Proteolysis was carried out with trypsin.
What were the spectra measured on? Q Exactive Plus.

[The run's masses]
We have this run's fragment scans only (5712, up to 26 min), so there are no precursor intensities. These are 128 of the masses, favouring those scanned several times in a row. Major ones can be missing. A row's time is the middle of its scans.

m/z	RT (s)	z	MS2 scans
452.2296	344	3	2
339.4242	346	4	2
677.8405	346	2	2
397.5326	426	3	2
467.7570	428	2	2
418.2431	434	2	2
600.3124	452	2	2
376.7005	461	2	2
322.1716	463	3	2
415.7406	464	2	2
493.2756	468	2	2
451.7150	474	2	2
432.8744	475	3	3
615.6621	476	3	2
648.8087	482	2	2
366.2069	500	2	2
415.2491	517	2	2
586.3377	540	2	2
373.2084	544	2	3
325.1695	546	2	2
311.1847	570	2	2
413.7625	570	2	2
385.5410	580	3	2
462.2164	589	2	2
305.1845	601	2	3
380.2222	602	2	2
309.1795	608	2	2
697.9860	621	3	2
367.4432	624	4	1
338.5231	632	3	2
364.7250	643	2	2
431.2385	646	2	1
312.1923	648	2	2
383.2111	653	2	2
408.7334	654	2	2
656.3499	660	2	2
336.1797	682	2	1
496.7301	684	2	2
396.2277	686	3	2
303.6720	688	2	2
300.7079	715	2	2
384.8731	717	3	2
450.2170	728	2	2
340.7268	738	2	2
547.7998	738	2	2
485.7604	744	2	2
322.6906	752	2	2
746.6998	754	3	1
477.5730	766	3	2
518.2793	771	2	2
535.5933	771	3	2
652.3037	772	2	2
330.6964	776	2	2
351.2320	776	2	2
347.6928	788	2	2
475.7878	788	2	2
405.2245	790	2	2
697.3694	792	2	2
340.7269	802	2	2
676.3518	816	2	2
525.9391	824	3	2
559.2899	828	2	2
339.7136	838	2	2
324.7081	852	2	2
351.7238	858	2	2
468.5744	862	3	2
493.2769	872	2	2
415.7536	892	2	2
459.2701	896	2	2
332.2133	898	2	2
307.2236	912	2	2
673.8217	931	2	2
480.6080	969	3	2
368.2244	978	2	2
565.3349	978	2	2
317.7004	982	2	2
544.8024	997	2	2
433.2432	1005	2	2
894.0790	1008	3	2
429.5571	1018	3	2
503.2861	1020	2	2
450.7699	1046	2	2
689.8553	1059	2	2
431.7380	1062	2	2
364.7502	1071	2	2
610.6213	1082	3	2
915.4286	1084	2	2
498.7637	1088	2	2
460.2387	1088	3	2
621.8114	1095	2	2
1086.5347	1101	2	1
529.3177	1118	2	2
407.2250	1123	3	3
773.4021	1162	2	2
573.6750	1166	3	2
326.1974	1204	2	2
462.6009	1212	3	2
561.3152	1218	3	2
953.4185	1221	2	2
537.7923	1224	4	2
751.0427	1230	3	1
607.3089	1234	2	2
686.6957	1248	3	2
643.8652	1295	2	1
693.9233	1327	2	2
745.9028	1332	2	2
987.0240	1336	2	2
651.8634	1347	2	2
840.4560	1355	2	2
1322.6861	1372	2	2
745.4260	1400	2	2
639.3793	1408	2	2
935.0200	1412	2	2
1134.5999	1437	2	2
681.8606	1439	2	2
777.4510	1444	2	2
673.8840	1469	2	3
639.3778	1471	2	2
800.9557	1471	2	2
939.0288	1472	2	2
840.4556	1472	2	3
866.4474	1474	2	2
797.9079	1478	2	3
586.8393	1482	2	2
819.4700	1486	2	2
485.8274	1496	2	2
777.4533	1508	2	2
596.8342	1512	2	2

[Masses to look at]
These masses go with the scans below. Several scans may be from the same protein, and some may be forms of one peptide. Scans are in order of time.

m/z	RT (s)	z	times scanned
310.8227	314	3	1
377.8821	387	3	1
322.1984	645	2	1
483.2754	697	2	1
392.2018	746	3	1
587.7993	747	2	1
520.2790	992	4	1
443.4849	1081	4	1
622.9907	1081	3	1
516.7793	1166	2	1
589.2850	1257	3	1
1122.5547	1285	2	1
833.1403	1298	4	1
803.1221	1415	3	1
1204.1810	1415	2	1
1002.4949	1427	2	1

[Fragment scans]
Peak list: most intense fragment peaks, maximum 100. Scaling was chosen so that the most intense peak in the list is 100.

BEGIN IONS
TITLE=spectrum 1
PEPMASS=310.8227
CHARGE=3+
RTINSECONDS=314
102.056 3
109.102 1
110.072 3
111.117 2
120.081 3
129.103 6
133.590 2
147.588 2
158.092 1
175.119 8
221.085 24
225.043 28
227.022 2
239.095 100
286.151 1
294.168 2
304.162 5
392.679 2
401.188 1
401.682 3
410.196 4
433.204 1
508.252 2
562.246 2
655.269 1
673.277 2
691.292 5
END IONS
Fragment matches: 175.119 y1, 304.162 y2, 508.252 y4, 294.168 b2, 147.588 b2 2+, 158.092 y1-NH3, 286.151 y2-H2O, 102.056 Imm-E, 110.072 Imm-H, 120.081 Imm-F
Assignment: RHEGFER
Est. probability: 0.90

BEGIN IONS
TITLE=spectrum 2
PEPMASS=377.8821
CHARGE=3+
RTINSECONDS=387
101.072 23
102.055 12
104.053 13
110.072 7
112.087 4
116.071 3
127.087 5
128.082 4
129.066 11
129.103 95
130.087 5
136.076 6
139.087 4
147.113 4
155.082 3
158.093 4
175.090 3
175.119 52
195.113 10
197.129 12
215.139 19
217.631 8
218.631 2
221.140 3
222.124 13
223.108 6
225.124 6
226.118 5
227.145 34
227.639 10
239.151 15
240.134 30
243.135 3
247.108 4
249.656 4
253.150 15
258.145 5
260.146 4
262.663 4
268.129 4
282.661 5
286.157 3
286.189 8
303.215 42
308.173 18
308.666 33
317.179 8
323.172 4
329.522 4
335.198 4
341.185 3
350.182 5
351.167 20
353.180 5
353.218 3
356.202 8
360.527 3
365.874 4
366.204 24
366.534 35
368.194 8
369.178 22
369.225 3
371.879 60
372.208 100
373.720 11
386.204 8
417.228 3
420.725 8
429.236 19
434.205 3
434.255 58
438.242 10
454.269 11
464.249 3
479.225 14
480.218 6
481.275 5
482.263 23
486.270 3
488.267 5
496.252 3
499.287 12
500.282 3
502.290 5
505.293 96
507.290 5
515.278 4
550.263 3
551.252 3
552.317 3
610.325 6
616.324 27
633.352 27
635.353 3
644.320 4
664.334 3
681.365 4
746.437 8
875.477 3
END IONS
Fragment matches: 175.119 y1, 303.215 y2, 434.255 y3, 217.631 y3 2+, 505.293 y4, 253.150 y4 2+, 633.352 y5, 317.179 y5 2+, 746.437 y6, 373.720 y6 2+, 875.477 y7, 438.242 y7 2+, 502.290 y8 2+, 335.198 y8 3+, 386.204 b3, 499.287 b4, 158.093 y1-NH3, 286.189 y2-NH3, 417.228 y3-NH3, 488.267 y4-NH3, 616.324 y5-NH3, 308.666 y5-NH3 2+, 429.236 y7-H2O 2+, 239.151 b2-H2O, 240.134 b2-NH3, 368.194 b3-H2O, 369.178 b3-NH3, 481.275 b4-H2O, 482.263 b4-NH3, 610.325 b5-NH3, 341.185 b6-NH3 2+, 101.072 a1, 371.879 prec-H2O 3+, 372.208 prec-NH3 3+, 215.139 internal-EI-CO, 225.124 internal-EI-H2O, 243.135 internal-EI, 258.145 internal-KE, 102.055 Imm-E, 104.053 Imm-M, 112.087 Imm-R-NH3
Assignment: QKEIQAMKR
Est. probability: 0.99

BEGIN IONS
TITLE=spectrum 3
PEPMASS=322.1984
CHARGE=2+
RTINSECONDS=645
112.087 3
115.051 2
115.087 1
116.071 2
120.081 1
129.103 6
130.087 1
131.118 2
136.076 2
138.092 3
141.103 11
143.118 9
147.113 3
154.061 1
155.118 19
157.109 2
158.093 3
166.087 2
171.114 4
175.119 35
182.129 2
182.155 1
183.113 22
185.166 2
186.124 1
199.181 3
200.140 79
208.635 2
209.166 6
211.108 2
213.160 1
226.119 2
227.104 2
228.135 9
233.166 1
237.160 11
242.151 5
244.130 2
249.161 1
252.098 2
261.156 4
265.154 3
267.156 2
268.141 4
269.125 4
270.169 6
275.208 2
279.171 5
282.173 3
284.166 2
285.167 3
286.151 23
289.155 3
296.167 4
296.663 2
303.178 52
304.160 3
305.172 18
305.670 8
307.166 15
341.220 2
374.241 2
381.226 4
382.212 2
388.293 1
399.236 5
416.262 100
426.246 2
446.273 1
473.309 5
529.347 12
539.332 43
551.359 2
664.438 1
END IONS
Fragment matches: no ion series assigned
Assignment: unknown

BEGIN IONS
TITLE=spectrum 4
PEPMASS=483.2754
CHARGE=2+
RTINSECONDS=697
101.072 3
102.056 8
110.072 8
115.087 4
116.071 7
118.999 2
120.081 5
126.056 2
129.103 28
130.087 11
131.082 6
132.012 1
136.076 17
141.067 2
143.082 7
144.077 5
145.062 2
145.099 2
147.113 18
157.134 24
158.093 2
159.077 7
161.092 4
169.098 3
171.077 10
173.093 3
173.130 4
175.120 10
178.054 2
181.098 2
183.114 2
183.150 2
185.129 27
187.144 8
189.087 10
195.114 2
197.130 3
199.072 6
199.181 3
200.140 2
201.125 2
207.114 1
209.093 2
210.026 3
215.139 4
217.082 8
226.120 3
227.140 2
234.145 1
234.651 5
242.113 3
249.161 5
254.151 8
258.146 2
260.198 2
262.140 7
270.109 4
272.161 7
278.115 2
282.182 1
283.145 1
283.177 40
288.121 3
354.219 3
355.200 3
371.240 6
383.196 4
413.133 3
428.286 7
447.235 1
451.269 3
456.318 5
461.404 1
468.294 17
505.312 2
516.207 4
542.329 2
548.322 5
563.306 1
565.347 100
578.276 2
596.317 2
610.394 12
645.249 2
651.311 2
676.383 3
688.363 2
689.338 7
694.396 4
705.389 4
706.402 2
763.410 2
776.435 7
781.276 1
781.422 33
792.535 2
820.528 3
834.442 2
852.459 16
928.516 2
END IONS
Fragment matches: 175.120 y1, 371.240 y3, 468.294 y4, 234.651 y4 2+, 565.347 y5, 283.177 y5 2+, 694.396 y6, 781.422 y7, 852.459 y8, 185.129 b2, 272.161 b3, 158.093 y1-NH3, 451.269 y4-NH3, 548.322 y5-NH3, 676.383 y6-H2O, 763.410 y7-H2O, 834.442 y8-H2O, 254.151 b3-H2O, 383.196 b4-H2O, 157.134 a2, 131.082 internal-AS-CO, 141.067 internal-AS-H2O, 159.077 internal-AS, 189.087 internal-SE-CO, 195.114 internal-PP, 197.130 internal-PV, 199.072 internal-SE-H2O, 217.082 internal-SE, 270.109 internal-ASE-H2O, 288.121 internal-ASE, 102.056 Imm-E
Assignment: IASEPPPVR
Est. probability: 0.99

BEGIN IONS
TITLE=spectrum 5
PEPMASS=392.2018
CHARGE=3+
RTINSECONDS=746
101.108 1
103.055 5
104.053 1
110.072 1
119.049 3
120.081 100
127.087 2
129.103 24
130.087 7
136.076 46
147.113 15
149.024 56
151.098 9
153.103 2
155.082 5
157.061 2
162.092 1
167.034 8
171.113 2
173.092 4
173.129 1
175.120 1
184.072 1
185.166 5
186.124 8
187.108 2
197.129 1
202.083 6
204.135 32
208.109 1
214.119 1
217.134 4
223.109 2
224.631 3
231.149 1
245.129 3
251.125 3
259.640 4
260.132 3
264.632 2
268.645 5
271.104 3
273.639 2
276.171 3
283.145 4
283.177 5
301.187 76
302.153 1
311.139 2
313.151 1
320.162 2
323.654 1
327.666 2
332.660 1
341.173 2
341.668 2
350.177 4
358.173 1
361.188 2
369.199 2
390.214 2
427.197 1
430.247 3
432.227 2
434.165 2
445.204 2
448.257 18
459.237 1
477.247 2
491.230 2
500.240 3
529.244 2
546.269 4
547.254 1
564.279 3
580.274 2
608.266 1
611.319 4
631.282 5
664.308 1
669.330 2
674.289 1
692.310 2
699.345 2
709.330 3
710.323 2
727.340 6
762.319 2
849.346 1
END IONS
Fragment matches: 147.113 y1, 204.135 y2, 301.187 y3, 151.098 y3 2+, 448.257 y4, 224.631 y4 2+, 611.319 y5, 276.171 b2, 390.214 b3, 477.247 b4, 564.279 b5, 727.340 b6, 129.103 y1-H2O, 130.087 y1-NH3, 186.124 y2-H2O, 187.108 y2-NH3, 283.177 y3-H2O, 430.247 y4-H2O, 459.237 b4-H2O, 546.269 b5-H2O, 547.254 b5-NH3, 273.639 b5-H2O 2+, 709.330 b6-H2O, 710.323 b6-NH3, 699.345 a6, 127.087 internal-PG-CO, 155.082 internal-PG, 184.072 internal-NS-H2O, 202.083 internal-NS, 217.134 internal-FP-CO, 245.129 internal-FP, 283.145 internal-YF-CO, 302.153 internal-FPG, 311.139 internal-YF, 101.108 Imm-K, 120.081 Imm-F, 136.076 Imm-Y
Assignment: FKNSSYFPGK
Est. probability: 0.99

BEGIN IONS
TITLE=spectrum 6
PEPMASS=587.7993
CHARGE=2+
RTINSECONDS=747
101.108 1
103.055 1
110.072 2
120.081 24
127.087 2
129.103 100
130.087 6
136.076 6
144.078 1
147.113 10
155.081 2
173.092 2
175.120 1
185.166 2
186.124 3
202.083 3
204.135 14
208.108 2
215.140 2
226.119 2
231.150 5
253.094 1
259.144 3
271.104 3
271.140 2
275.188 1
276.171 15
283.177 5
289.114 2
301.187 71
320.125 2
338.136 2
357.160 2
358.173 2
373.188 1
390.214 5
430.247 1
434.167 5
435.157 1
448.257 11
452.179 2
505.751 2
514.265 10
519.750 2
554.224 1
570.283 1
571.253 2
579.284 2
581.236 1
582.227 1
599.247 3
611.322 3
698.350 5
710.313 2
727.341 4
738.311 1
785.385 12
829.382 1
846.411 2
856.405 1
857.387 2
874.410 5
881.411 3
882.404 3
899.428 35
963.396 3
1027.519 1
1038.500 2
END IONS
Same neutral mass as scan 5, at another charge and at about the same time. Recurring here: that scan's b2, b3, b6, y1, y2, y3, y4 and y5.
Fragment matches: 147.113 y1, 204.135 y2, 301.187 y3, 448.257 y4, 611.322 y5, 698.350 y6, 785.385 y7, 899.428 y8, 1027.519 y9, 514.265 y9 2+, 276.171 b2, 390.214 b3, 727.341 b6, 874.410 b7, 129.103 y1-H2O, 130.087 y1-NH3, 186.124 y2-H2O, 283.177 y3-H2O, 430.247 y4-H2O, 881.411 y8-H2O, 882.404 y8-NH3, 505.751 y9-NH3 2+, 259.144 b2-NH3, 373.188 b3-NH3, 710.313 b6-NH3, 856.405 b7-H2O, 857.387 b7-NH3, 846.411 a7, 579.284 prec-NH3 2+, 127.087 internal-PG-CO, 155.081 internal-PG, 202.083 internal-NS, 271.104 internal-NSS-H2O, 289.114 internal-NSS, 320.125 internal-SSY-H2O, 338.136 internal-SSY, 452.179 internal-NSSY, 101.108 Imm-K, 120.081 Imm-F, 136.076 Imm-Y
Assignment: FKNSSYFPGK
Est. probability: 0.99

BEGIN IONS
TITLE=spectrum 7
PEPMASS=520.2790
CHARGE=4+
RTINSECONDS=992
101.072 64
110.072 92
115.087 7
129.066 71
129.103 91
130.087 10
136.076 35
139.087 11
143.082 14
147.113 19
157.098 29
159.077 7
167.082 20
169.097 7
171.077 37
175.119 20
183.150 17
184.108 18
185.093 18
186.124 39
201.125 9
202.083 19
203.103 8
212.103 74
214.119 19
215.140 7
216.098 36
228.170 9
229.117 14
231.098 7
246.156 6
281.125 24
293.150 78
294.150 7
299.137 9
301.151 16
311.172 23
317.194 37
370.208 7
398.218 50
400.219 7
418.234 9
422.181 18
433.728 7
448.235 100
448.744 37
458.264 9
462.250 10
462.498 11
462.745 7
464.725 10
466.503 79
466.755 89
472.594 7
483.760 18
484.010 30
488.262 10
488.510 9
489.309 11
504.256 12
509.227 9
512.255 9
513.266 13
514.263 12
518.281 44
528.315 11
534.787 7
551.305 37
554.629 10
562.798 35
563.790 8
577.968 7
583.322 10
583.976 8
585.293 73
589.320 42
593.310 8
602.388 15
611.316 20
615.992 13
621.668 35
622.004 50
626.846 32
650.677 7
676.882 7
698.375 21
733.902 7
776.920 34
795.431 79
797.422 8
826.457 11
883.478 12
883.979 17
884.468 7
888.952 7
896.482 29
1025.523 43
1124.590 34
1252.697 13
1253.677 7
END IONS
Fragment matches: 175.119 y1, 246.156 y2, 317.194 y3, 448.235 y4, 585.293 y5, 293.150 y5 2+, 698.375 y6, 795.431 y7, 398.218 y7 2+, 896.482 y8, 448.744 y8 2+, 1025.523 y9, 513.266 y9 2+, 1124.590 y10, 562.798 y10 2+, 1252.697 y11, 626.846 y11 2+, 418.234 y11 3+, 776.920 y14 2+, 518.281 y14 3+, 826.457 y15 2+, 551.305 y15 3+, 883.478 y16 2+, 589.320 y16 3+, 621.668 y17 3+, 466.503 y17 4+, 650.677 y18 3+, 488.262 y18 4+, 129.066 b2, 216.098 b3, 504.256 y9-H2O 2+, 101.072 a2, 115.087 internal-AA-CO, 143.082 internal-AA, 157.098 internal-SP-CO, 159.077 internal-AS, 167.082 internal-SP-H2O, 184.108 internal-PN-CO, 185.093 internal-SP, 186.124 internal-NV-CO, 201.125 internal-VE-CO, 202.083 internal-SN, 203.103 internal-ET-CO, 212.103 internal-PN, 214.119 internal-NV, 228.170 internal-VK, 229.117 internal-VE, 231.098 internal-ET, 281.125 internal-SPN-H2O, 299.137 internal-SPN, 301.151 internal-NVS, 311.172 internal-PNV, 400.219 internal-VSNV, 458.264 internal-KVET, 611.316 internal-PNVSNV, 110.072 Imm-H, 466.755 y17 4+ isotope, 488.510 y18 4+ isotope, 622.004 y17 3+ isotope, 883.979 y16 2+ isotope
Assignment: GASPNVSNVKVETPLHMAAR
Est. probability: 0.99

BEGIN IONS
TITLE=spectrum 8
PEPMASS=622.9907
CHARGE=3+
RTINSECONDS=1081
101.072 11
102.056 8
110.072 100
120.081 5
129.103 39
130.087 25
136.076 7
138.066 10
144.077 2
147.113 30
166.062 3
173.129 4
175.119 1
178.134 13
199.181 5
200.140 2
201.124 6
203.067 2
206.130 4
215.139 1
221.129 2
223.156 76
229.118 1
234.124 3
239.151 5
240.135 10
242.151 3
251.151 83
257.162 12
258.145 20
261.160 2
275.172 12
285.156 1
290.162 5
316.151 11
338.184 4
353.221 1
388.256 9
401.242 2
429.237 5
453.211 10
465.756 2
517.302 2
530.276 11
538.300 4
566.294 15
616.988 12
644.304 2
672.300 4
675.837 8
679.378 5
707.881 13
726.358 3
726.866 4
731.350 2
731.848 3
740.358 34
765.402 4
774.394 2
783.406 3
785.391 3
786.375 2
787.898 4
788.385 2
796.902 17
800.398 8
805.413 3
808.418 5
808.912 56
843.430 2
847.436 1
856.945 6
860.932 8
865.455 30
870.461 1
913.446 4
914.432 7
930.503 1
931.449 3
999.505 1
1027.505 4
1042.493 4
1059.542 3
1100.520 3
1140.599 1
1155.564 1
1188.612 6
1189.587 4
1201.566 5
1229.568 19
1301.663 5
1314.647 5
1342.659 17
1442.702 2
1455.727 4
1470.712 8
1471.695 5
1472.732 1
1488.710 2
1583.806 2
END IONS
Fragment matches: 147.113 y1, 275.172 y2, 388.256 y3, 517.302 y4, 774.394 y6, 930.503 y7, 465.756 y7 2+, 1059.542 y8, 530.276 y8 2+, 1301.663 y10, 707.881 y11 2+, 765.402 y12 2+, 808.912 y13 2+, 865.455 y14 2+, 251.151 b2, 338.184 b3, 453.211 b4, 566.294 b5, 679.378 b6, 808.418 b7, 675.837 b11 2+, 740.358 b12 2+, 796.902 b13 2+, 860.932 b14 2+, 129.103 y1-H2O, 130.087 y1-NH3, 257.162 y2-H2O, 258.145 y2-NH3, 800.398 y13-NH3 2+, 856.945 y14-NH3 2+, 731.350 b12-H2O 2+, 731.848 b12-NH3 2+, 787.898 b13-H2O 2+, 788.385 b13-NH3 2+, 223.156 a2, 538.300 a5, 616.988 prec-H2O 3+, 173.129 internal-LS-CO, 201.124 internal-LS, 203.067 internal-SD, 229.118 internal-DI, 242.151 internal-LQ, 316.151 internal-LSD, 429.237 internal-LSDI, 101.072 Imm-Q, 102.056 Imm-E, 110.072 Imm-H
Assignment: HLSDIIEEREQELQK
Est. probability: 0.99

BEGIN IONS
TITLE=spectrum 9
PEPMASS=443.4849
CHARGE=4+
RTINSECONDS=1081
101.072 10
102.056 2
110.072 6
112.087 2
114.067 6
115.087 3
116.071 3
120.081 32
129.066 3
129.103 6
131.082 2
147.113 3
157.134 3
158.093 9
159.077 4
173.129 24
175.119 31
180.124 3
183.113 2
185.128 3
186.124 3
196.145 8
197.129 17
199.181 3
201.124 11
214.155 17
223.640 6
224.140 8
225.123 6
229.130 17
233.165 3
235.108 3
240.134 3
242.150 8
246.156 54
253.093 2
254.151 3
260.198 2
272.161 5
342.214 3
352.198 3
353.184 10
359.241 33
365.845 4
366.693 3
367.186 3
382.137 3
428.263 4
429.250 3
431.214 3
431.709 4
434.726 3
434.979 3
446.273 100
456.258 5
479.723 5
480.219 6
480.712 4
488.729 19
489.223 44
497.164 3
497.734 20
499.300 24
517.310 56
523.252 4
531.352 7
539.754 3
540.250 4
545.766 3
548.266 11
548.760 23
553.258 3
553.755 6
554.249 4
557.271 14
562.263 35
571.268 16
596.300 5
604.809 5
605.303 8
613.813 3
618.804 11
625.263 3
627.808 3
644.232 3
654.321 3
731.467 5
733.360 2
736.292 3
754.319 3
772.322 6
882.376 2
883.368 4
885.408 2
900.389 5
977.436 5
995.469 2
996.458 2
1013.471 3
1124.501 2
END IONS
Fragment matches: 175.119 y1, 246.156 y2, 359.241 y3, 180.124 y3 2+, 446.273 y4, 223.640 y4 2+, 517.310 y5, 242.150 b2, 497.734 b8 2+, 571.268 b9 2+, 627.808 b10 2+, 158.093 y1-NH3, 229.130 y2-NH3, 428.263 y4-H2O, 429.250 y4-NH3, 499.300 y5-H2O, 224.140 b2-H2O, 225.123 b2-NH3, 352.198 b3-H2O, 353.184 b3-NH3, 596.300 b5-NH3, 733.360 b6-NH3, 366.693 b6-H2O 2+, 367.186 b6-NH3 2+, 431.214 b7-H2O 2+, 431.709 b7-NH3 2+, 977.436 b8-NH3, 488.729 b8-H2O 2+, 489.223 b8-NH3 2+, 1124.501 b9-NH3, 562.263 b9-H2O 2+, 618.804 b10-H2O 2+, 654.321 b11-H2O 2+, 101.072 a1, 214.155 a2, 342.214 a3, 131.082 internal-AS-CO, 157.134 internal-LA-CO, 159.077 internal-AS, 173.129 internal-SL-CO, 183.113 internal-SL-H2O, 185.128 internal-LA, 201.124 internal-SL, 253.093 internal-DH, 254.151 internal-LAS-H2O, 272.161 internal-LAS, 382.137 internal-DHE, 497.164 internal-DHED, 102.056 Imm-E, 110.072 Imm-H, 112.087 Imm-R-NH3, 120.081 Imm-F
Assignment: QLQKDHEDFLASLAR
Est. probability: 0.99

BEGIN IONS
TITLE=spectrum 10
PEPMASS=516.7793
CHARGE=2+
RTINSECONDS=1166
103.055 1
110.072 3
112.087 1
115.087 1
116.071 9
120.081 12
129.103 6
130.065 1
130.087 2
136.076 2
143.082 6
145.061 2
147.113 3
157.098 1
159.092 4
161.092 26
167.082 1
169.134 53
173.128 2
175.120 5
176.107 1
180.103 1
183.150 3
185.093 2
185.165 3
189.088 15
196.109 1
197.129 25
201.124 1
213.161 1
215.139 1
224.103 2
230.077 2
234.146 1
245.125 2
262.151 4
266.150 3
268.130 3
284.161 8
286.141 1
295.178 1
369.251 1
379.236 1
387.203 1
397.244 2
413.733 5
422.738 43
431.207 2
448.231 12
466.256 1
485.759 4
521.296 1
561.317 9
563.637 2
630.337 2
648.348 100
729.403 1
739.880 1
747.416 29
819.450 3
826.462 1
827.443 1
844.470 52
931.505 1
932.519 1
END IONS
Fragment matches: 175.120 y1, 262.151 y2, 448.231 y3, 561.317 y4, 648.348 y5, 747.416 y6, 844.470 y7, 422.738 y7 2+, 931.505 y8, 466.256 y8 2+, 189.088 b2, 286.141 b3, 245.125 y2-NH3, 431.207 y3-NH3, 630.337 y5-H2O, 729.403 y6-H2O, 826.462 y7-H2O, 827.443 y7-NH3, 413.733 y7-H2O 2+, 268.130 b3-H2O, 161.092 a2, 157.098 internal-SP-CO, 167.082 internal-SP-H2O, 169.134 internal-PV-CO, 173.128 internal-SL-CO, 185.093 internal-SP, 197.129 internal-PV, 201.124 internal-SL, 266.150 internal-SPV-H2O, 284.161 internal-SPV, 387.203 internal-SLW, 397.244 internal-PVSL, 112.087 Imm-R-NH3, 159.092 Imm-W
Assignment: TSPVSLWSR
Est. probability: 0.99

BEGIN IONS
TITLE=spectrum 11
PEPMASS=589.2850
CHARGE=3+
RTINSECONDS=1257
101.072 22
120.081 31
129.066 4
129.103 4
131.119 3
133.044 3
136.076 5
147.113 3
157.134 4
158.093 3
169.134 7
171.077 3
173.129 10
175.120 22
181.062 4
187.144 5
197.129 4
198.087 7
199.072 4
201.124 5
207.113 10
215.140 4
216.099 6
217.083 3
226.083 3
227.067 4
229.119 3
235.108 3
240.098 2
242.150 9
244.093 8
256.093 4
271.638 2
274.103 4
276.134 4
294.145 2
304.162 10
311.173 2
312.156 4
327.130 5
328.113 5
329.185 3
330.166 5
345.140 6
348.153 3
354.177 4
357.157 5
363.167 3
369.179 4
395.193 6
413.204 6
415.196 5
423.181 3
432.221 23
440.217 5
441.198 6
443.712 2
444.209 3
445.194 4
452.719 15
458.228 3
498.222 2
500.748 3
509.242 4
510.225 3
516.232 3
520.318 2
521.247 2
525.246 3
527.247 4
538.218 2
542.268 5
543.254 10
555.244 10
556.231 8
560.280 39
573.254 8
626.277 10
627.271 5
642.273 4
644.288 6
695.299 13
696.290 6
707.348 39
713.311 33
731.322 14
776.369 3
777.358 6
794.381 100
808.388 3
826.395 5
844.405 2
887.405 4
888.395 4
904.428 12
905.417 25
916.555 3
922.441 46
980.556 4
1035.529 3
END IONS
Fragment matches: 175.120 y1, 304.162 y2, 432.221 y3, 560.280 y4, 707.348 y5, 354.177 y5 2+, 794.381 y6, 922.441 y7, 1035.529 y8, 244.093 b2, 345.140 b3, 458.228 b4, 573.254 b5, 644.288 b6, 731.322 b7, 844.405 b8, 158.093 y1-NH3, 415.196 y3-NH3, 542.268 y4-H2O, 543.254 y4-NH3, 271.638 y4-H2O 2+, 776.369 y6-H2O, 777.358 y6-NH3, 904.428 y7-H2O, 905.417 y7-NH3, 452.719 y7-H2O 2+, 226.083 b2-H2O, 227.067 b2-NH3, 327.130 b3-H2O, 328.113 b3-NH3, 440.217 b4-H2O, 441.198 b4-NH3, 555.244 b5-H2O, 556.231 b5-NH3, 626.277 b6-H2O, 713.311 b7-H2O, 826.395 b8-H2O, 101.072 a1, 216.099 a2, 173.129 internal-SL-CO, 187.144 internal-TL-CO, 197.129 internal-TL-H2O, 199.072 internal-DT-H2O, 201.124 internal-SL, 207.113 internal-SF-CO, 215.140 internal-TL, 217.083 internal-DT, 229.119 internal-LD, 235.108 internal-SF, 242.150 internal-LQ, 256.093 internal-DAS-H2O, 274.103 internal-DAS, 276.134 internal-FQ, 311.173 internal-SLQ-H2O, 312.156 internal-DTL-H2O, 329.185 internal-SLQ, 330.166 internal-DTL, 363.167 internal-QSF, 445.194 internal-DTLD, 120.081 Imm-F
Assignment: QDTLDASLQSFQQER
Est. probability: 0.99

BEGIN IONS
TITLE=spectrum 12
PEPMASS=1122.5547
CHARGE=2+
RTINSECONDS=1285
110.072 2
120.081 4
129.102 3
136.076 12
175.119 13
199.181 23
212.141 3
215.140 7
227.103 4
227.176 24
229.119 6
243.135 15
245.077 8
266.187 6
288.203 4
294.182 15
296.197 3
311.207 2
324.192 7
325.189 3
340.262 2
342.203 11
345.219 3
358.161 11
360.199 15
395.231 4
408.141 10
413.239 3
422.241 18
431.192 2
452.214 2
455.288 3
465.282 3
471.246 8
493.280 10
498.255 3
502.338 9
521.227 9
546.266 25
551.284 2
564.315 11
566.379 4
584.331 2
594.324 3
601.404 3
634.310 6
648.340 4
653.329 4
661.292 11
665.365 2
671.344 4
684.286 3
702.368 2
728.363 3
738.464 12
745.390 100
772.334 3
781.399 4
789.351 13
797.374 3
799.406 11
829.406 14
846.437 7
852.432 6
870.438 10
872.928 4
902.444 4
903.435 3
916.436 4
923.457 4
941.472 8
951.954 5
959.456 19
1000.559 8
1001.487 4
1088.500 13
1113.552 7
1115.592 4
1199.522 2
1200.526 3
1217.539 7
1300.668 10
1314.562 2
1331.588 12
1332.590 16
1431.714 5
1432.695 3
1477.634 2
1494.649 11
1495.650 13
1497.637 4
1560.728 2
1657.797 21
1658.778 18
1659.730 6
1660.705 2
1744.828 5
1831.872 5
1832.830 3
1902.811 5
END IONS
Fragment matches: 175.119 y1, 288.203 y2, 502.338 y4, 601.404 y5, 738.464 y6, 1000.559 y8, 1115.592 y9, 1300.668 y11, 1431.714 y12, 1657.797 y14, 829.406 y14 2+, 1744.828 y15, 872.928 y15 2+, 1831.872 y16, 916.436 y16 2+, 951.954 y17 2+, 1001.487 y18 2+, 243.135 b2, 342.203 b3, 413.239 b4, 324.192 b3-H2O, 395.231 b4-H2O, 215.140 a2, 1113.552 prec-H2O 2+, 110.072 Imm-H, 120.081 Imm-F
Assignment: ELVASSPEMGQDFDHVTLLR
Est. probability: 0.99

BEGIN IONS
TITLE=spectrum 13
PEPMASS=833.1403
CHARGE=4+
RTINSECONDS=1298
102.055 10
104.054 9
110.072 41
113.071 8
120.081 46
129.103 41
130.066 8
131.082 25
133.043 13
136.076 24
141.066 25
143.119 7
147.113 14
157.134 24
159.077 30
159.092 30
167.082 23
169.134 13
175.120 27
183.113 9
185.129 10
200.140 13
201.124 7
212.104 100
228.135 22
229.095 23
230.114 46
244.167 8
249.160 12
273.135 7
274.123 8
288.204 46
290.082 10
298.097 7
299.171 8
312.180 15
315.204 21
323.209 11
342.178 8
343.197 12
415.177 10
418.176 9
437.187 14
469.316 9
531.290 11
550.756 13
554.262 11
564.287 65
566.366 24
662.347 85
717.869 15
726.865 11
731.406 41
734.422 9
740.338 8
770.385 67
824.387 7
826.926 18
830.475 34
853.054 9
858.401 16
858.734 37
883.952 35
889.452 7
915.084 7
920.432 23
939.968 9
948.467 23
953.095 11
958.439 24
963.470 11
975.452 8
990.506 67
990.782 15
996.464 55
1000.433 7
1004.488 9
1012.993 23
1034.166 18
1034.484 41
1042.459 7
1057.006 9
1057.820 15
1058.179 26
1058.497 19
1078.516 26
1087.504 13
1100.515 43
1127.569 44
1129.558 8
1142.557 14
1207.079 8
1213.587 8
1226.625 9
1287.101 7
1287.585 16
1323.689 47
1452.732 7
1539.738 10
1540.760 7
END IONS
Fragment matches: 175.120 y1, 288.204 y2, 531.290 y4, 731.406 y6, 830.475 y7, 990.506 y8, 1127.569 y9, 564.287 y9 2+, 1226.625 y10, 1323.689 y11, 662.347 y11 2+, 1452.732 y12, 726.865 y12 2+, 770.385 y13 2+, 826.926 y14 2+, 883.952 y15 2+, 948.467 y16 2+, 1012.993 y17 2+, 1078.516 y18 2+, 1142.557 y19 2+, 1207.079 y20 2+, 1287.101 y21 2+, 858.401 y21 3+, 920.432 y22 3+, 958.439 y23 3+, 996.464 y24 3+, 1057.820 y26 3+, 159.077 b2, 230.114 b3, 343.197 b4, 717.869 y12-H2O 2+, 939.968 y16-NH3 2+, 1004.488 y17-NH3 2+, 141.066 b2-H2O, 212.104 b3-H2O, 554.262 b6-NH3, 740.338 b7-NH3, 131.082 a2, 315.204 a4, 157.134 internal-AL-CO, 183.113 internal-LS-H2O, 185.129 internal-AL, 200.140 internal-LN-CO, 201.124 internal-LS, 228.135 internal-LN, 229.095 internal-NN, 290.082 internal-C(+57.02)E, 298.097 internal-HC(+57.02), 299.171 internal-ALN, 342.178 internal-LNN, 415.177 internal-NNW, 418.176 internal-C(+57.02)EK, 102.055 Imm-E, 104.054 Imm-M, 110.072 Imm-H, 133.043 Imm-C(cam), 159.092 Imm-W, 858.734 y21 3+ isotope
Assignment: ASALNNWC(+57.02)EKMEENLSEPVHC(+57.02)VSLNEIR
Est. probability: 0.99

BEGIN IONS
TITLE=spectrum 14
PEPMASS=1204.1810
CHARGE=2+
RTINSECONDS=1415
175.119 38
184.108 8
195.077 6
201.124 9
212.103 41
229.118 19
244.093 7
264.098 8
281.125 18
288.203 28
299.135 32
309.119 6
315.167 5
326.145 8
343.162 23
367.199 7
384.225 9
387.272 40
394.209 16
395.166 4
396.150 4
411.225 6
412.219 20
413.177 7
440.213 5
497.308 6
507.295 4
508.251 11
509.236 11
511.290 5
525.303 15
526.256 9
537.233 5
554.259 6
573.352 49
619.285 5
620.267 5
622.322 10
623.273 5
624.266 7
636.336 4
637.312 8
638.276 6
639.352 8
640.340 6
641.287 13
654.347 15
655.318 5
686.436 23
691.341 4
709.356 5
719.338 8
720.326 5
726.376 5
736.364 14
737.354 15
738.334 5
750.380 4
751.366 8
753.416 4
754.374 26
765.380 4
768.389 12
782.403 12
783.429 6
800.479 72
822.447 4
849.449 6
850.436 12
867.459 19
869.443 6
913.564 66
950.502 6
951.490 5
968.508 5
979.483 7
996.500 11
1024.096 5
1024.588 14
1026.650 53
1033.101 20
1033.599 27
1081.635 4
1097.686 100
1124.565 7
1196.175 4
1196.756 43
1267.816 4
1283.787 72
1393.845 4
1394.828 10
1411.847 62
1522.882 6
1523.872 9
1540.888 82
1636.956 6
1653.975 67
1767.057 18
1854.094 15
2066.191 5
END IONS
Fragment matches: 175.119 y1, 288.203 y2, 387.272 y3, 573.352 y4, 686.436 y5, 800.479 y6, 913.564 y7, 1026.650 y8, 1097.686 y9, 1196.756 y10, 1283.787 y11, 1411.847 y12, 1540.888 y13, 1653.975 y14, 1767.057 y15, 1854.094 y16, 1033.101 y18 2+, 229.118 b2, 343.162 b3, 440.213 b4, 554.259 b5, 641.287 b6, 754.374 b7, 867.459 b8, 996.500 b9, 1124.565 b10, 1393.845 y12-H2O, 1394.828 y12-NH3, 1522.882 y13-H2O, 1523.872 y13-NH3, 1636.956 y14-NH3, 1024.096 y18-H2O 2+, 1024.588 y18-NH3 2+, 537.233 b5-NH3, 624.266 b6-NH3, 736.364 b7-H2O, 737.354 b7-NH3, 849.449 b8-H2O, 850.436 b8-NH3, 979.483 b9-NH3, 201.124 a2, 315.167 a3, 412.219 a4, 726.376 a7, 968.508 a9, 184.108 internal-NP-CO, 212.103 internal-NP, 244.093 internal-EN, 281.125 internal-PNS-H2O, 299.135 internal-PNS, 326.145 internal-NPN, 413.177 internal-NPNS, 525.303 internal-PNSLL, 654.347 internal-PNSLLE, 1033.599 y18 2+ isotope
Assignment: VENPNSLLEQSVALLNLWVIR
Est. probability: 0.90

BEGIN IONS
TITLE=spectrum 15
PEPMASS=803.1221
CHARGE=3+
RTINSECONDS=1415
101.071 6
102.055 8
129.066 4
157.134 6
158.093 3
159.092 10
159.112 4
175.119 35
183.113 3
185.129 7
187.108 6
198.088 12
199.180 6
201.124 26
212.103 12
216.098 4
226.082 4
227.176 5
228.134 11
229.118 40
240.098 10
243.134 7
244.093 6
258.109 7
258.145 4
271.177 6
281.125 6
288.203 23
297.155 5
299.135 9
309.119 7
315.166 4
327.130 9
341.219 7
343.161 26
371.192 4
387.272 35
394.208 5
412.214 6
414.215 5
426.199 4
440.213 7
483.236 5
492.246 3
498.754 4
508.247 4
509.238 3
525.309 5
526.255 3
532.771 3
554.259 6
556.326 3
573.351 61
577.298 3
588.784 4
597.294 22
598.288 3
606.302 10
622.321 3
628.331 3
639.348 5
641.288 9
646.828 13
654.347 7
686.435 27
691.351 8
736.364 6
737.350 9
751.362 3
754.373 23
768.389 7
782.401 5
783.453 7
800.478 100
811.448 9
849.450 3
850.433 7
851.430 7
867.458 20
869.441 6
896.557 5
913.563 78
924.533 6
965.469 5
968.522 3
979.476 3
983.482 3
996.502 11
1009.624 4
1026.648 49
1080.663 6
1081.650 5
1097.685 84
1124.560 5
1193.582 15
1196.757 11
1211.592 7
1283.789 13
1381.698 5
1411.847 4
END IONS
The same neutral mass as scan 14, at another charge and at about the same time. The peaks in common include that scan's y5, y6, y7, y8, y9, y10, y11 and y12.
Fragment matches: 175.119 y1, 288.203 y2, 387.272 y3, 573.351 y4, 686.435 y5, 800.478 y6, 913.563 y7, 1026.648 y8, 1097.685 y9, 1196.757 y10, 1283.789 y11, 1411.847 y12, 229.118 b2, 343.161 b3, 440.213 b4, 554.259 b5, 641.288 b6, 754.373 b7, 867.458 b8, 996.502 b9, 1124.560 b10, 1211.592 b11, 1381.698 b13, 158.093 y1-NH3, 271.177 y2-NH3, 556.326 y4-NH3, 783.453 y6-NH3, 1009.624 y8-NH3, 1080.663 y9-NH3, 736.364 b7-H2O, 737.350 b7-NH3, 849.450 b8-H2O, 850.433 b8-NH3, 979.476 b9-NH3, 1193.582 b11-H2O, 201.124 a2, 315.166 a3, 157.134 internal-AL-CO, 159.112 internal-SV-CO, 185.129 internal-AL, 187.108 internal-SV, 198.088 internal-QS-H2O, 199.180 internal-LL-CO, 212.103 internal-NP, 216.098 internal-QS, 226.082 internal-EN-H2O, 227.176 internal-LL, 228.134 internal-LN, 240.098 internal-EQ-H2O, 243.134 internal-LE, 244.093 internal-EN, 258.109 internal-EQ, 258.145 internal-SVA, 281.125 internal-PNS-H2O, 299.135 internal-PNS, 341.219 internal-LLN, 371.192 internal-LEQ, 414.215 internal-NLW, 654.347 internal-PNSLLE, 101.071 Imm-Q, 102.055 Imm-E, 159.092 Imm-W
Assignment: VENPNSLLEQSVALLNLWVIR
Est. probability: 0.99

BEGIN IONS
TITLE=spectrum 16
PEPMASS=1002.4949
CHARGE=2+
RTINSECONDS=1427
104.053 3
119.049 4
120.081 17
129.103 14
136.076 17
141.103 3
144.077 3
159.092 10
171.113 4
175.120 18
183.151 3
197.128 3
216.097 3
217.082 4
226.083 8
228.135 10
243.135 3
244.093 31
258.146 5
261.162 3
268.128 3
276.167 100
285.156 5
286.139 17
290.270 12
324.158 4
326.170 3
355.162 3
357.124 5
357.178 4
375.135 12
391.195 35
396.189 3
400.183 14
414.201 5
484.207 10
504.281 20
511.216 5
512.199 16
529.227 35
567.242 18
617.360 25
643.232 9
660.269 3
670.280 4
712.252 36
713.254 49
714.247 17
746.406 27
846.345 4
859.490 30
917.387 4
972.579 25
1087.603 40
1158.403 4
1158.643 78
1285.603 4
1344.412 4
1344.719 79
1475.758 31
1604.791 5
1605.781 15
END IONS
Fragment matches: 175.120 y1, 276.167 y2, 391.195 y3, 504.281 y4, 617.360 y5, 746.406 y6, 859.490 y7, 972.579 y8, 1087.603 y9, 1158.643 y10, 1344.719 y11, 1475.758 y12, 1604.791 y13, 286.139 b3, 400.183 b4, 529.227 b5, 660.269 b6, 846.345 b7, 917.387 b8, 268.128 b3-H2O, 511.216 b5-H2O, 512.199 b5-NH3, 258.146 a3, 171.113 internal-GL, 216.097 internal-NE-CO, 217.082 internal-DT, 226.083 internal-NE-H2O, 228.135 internal-LN, 243.135 internal-LE, 244.093 internal-NE, 285.156 internal-GLN, 357.124 internal-NEM-H2O, 357.178 internal-LNE, 375.135 internal-NEM, 414.201 internal-GLNE, 104.053 Imm-M, 159.092 Imm-W
Assignment: DGLNEMWADLLELIDTR
Est. probability: 0.99

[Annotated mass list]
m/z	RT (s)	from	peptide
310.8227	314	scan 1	RHEGFER
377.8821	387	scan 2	QKEIQAMKR
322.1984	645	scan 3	unassigned
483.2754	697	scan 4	IASEPPPVR
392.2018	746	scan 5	FKNSSYFPGK
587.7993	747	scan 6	FKNSSYFPGK
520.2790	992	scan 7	GASPNVSNVKVETPLHMAAR
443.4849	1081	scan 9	QLQKDHEDFLASLAR
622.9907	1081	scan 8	HLSDIIEEREQELQK
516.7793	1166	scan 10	TSPVSLWSR
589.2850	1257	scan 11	QDTLDASLQSFQQER
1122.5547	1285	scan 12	ELVASSPEMGQDFDHVTLLR
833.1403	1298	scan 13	ASALNNWC(+57.02)EKMEENLSEPVHC(+57.02)VSLNEIR
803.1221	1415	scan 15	VENPNSLLEQSVALLNLWVIR
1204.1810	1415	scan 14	VENPNSLLEQSVALLNLWVIR
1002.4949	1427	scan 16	DGLNEMWADLLELIDTR